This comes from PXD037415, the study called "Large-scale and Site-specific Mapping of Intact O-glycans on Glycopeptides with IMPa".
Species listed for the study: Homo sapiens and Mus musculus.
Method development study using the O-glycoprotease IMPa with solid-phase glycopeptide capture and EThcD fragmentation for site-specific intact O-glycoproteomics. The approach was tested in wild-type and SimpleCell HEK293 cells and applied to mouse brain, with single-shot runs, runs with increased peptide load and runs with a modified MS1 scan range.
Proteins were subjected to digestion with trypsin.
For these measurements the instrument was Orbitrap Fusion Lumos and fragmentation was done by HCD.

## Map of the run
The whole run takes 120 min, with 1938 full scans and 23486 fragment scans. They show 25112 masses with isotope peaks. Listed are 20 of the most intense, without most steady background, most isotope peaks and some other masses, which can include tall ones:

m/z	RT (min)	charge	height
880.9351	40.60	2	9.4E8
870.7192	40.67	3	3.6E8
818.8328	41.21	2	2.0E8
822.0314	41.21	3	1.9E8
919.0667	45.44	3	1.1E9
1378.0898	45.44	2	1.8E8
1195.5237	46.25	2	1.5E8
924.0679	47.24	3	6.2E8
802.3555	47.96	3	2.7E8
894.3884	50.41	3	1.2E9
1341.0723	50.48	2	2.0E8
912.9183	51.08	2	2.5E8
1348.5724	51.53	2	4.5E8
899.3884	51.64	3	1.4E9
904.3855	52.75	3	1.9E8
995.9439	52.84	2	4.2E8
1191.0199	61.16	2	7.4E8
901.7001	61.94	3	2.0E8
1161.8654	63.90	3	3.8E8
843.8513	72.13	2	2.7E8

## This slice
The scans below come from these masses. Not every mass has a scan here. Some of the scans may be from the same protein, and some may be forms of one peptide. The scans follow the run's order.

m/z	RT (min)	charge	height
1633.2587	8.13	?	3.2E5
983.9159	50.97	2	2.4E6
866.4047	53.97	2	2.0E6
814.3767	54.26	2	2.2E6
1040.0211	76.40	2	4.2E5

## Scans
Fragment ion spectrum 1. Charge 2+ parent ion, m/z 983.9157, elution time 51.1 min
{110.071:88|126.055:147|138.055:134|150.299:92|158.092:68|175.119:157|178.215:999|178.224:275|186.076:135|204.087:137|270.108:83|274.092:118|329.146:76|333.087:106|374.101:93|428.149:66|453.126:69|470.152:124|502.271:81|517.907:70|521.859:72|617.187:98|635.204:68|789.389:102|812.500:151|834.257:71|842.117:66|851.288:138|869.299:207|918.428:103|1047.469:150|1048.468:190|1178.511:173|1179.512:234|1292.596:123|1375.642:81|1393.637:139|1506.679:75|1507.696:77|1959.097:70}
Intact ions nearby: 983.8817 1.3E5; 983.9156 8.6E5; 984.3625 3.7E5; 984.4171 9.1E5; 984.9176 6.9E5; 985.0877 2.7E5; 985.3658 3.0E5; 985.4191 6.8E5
Hits:
1. C[+57.0215]GDQNTLMEESAEQAQR	almost certain
Source protein: Dynamin-1 (DNM1, Q05193, Homo sapiens)
Annotation: 1179.512 = y10 isotope, 1048.468 = y9 isotope, 1178.511 = y10, 175.119 = y1, 1047.469 = y9, 333.087 = b3, 918.428 = y8, 789.389 = y7, 502.271 = y4, 1506.679 = y13, 158.092 = y1-NH3

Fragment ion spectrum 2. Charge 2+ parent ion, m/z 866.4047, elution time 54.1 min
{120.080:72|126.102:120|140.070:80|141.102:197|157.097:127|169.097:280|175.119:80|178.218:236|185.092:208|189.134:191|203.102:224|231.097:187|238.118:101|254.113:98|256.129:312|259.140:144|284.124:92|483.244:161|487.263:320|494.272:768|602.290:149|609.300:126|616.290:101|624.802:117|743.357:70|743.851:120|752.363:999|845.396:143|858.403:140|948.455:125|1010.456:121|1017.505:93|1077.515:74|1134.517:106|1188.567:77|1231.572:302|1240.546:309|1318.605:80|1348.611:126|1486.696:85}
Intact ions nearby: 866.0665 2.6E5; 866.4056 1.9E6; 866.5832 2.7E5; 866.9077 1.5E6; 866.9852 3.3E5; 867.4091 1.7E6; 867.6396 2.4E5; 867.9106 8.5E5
Hits:
1. SPSLDSEAETLDGGPTR	highly likely
Source protein: Protein bassoon (Bsn, O88737, Mus musculus)
Annotation: 487.263 = y5, 185.092 = b2, 602.290 = y6, 259.140 = y2-NH3, 157.097 = a2, 254.113 = b3-H2O, 175.119 = y1

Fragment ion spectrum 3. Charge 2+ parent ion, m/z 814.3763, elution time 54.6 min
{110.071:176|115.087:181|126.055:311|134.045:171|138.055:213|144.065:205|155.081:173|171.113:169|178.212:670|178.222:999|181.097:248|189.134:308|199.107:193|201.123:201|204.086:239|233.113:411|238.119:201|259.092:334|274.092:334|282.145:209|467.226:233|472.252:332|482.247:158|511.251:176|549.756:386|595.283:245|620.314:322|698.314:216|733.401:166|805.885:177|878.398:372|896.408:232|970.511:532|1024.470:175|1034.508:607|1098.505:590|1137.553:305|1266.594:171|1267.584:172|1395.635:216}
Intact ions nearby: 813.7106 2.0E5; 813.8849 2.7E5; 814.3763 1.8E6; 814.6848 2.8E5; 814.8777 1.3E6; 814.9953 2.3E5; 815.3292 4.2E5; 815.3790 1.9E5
Hits:
1. GAPPSGGASSGPTIEEVD	highly likely
Source protein: Heat shock cognate 71 kDa protein (HSPA8, P11142, Homo sapiens)
Annotation: 233.113 = y2, 1137.553 = b14, 595.283 = b8, 467.226 = b6, 1395.635 = b16, 1024.470 = b13, 1266.594 = b15, 134.045 = y1

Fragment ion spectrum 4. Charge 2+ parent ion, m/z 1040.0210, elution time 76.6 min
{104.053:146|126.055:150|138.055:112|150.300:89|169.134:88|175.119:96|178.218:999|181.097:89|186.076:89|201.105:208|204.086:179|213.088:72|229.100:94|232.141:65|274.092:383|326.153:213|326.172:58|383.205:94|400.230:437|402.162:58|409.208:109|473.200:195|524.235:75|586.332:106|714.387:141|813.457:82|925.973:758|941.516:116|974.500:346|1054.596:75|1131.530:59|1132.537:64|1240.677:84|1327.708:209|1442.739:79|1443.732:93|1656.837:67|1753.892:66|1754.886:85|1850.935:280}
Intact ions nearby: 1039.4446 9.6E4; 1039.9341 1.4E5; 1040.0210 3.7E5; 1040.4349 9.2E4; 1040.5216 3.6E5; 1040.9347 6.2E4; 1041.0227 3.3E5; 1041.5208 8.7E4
Hits:
1. MPPPVDDSWLQVQSVPAGR	almost certain
Source protein: Dynamin-1 (DNM1, Q05193, Homo sapiens)
Annotation: 925.973 = y17²⁺, 400.230 = y4, 974.500 = y18²⁺, 1850.935 = y17, 326.153 = b3, 1327.708 = y12, 201.105 = a2, 104.053 = imm M, 714.387 = y7, 941.516 = y9, 409.208 = int. PPVD, 586.332 = y6, 175.119 = y1, 383.205 = y4-NH3, 229.100 = b2, 1443.732 = y13 isotope, 1754.886 = y16 isotope, 1240.677 = y11, 813.457 = y8, 1442.739 = y13, 524.235 = int. PPVDD, 1054.596 = y10, 1656.837 = y15, 1753.892 = y16, 232.141 = y2

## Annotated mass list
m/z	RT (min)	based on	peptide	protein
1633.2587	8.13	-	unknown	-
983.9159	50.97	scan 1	C[+57.0215]GDQNTLMEESAEQAQR	DNM1
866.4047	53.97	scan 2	SPSLDSEAETLDGGPTR	Bsn
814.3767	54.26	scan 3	GAPPSGGASSGPTIEEVD	HSPA8
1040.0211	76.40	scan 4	MPPPVDDSWLQVQSVPAGR	DNM1

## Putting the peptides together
- Scans 1 and 4: 2 peptides of Dynamin-1 (DNM1, Q05193, Homo sapiens). These scans cover residues 708-724 and 754-772 of its 864 residues.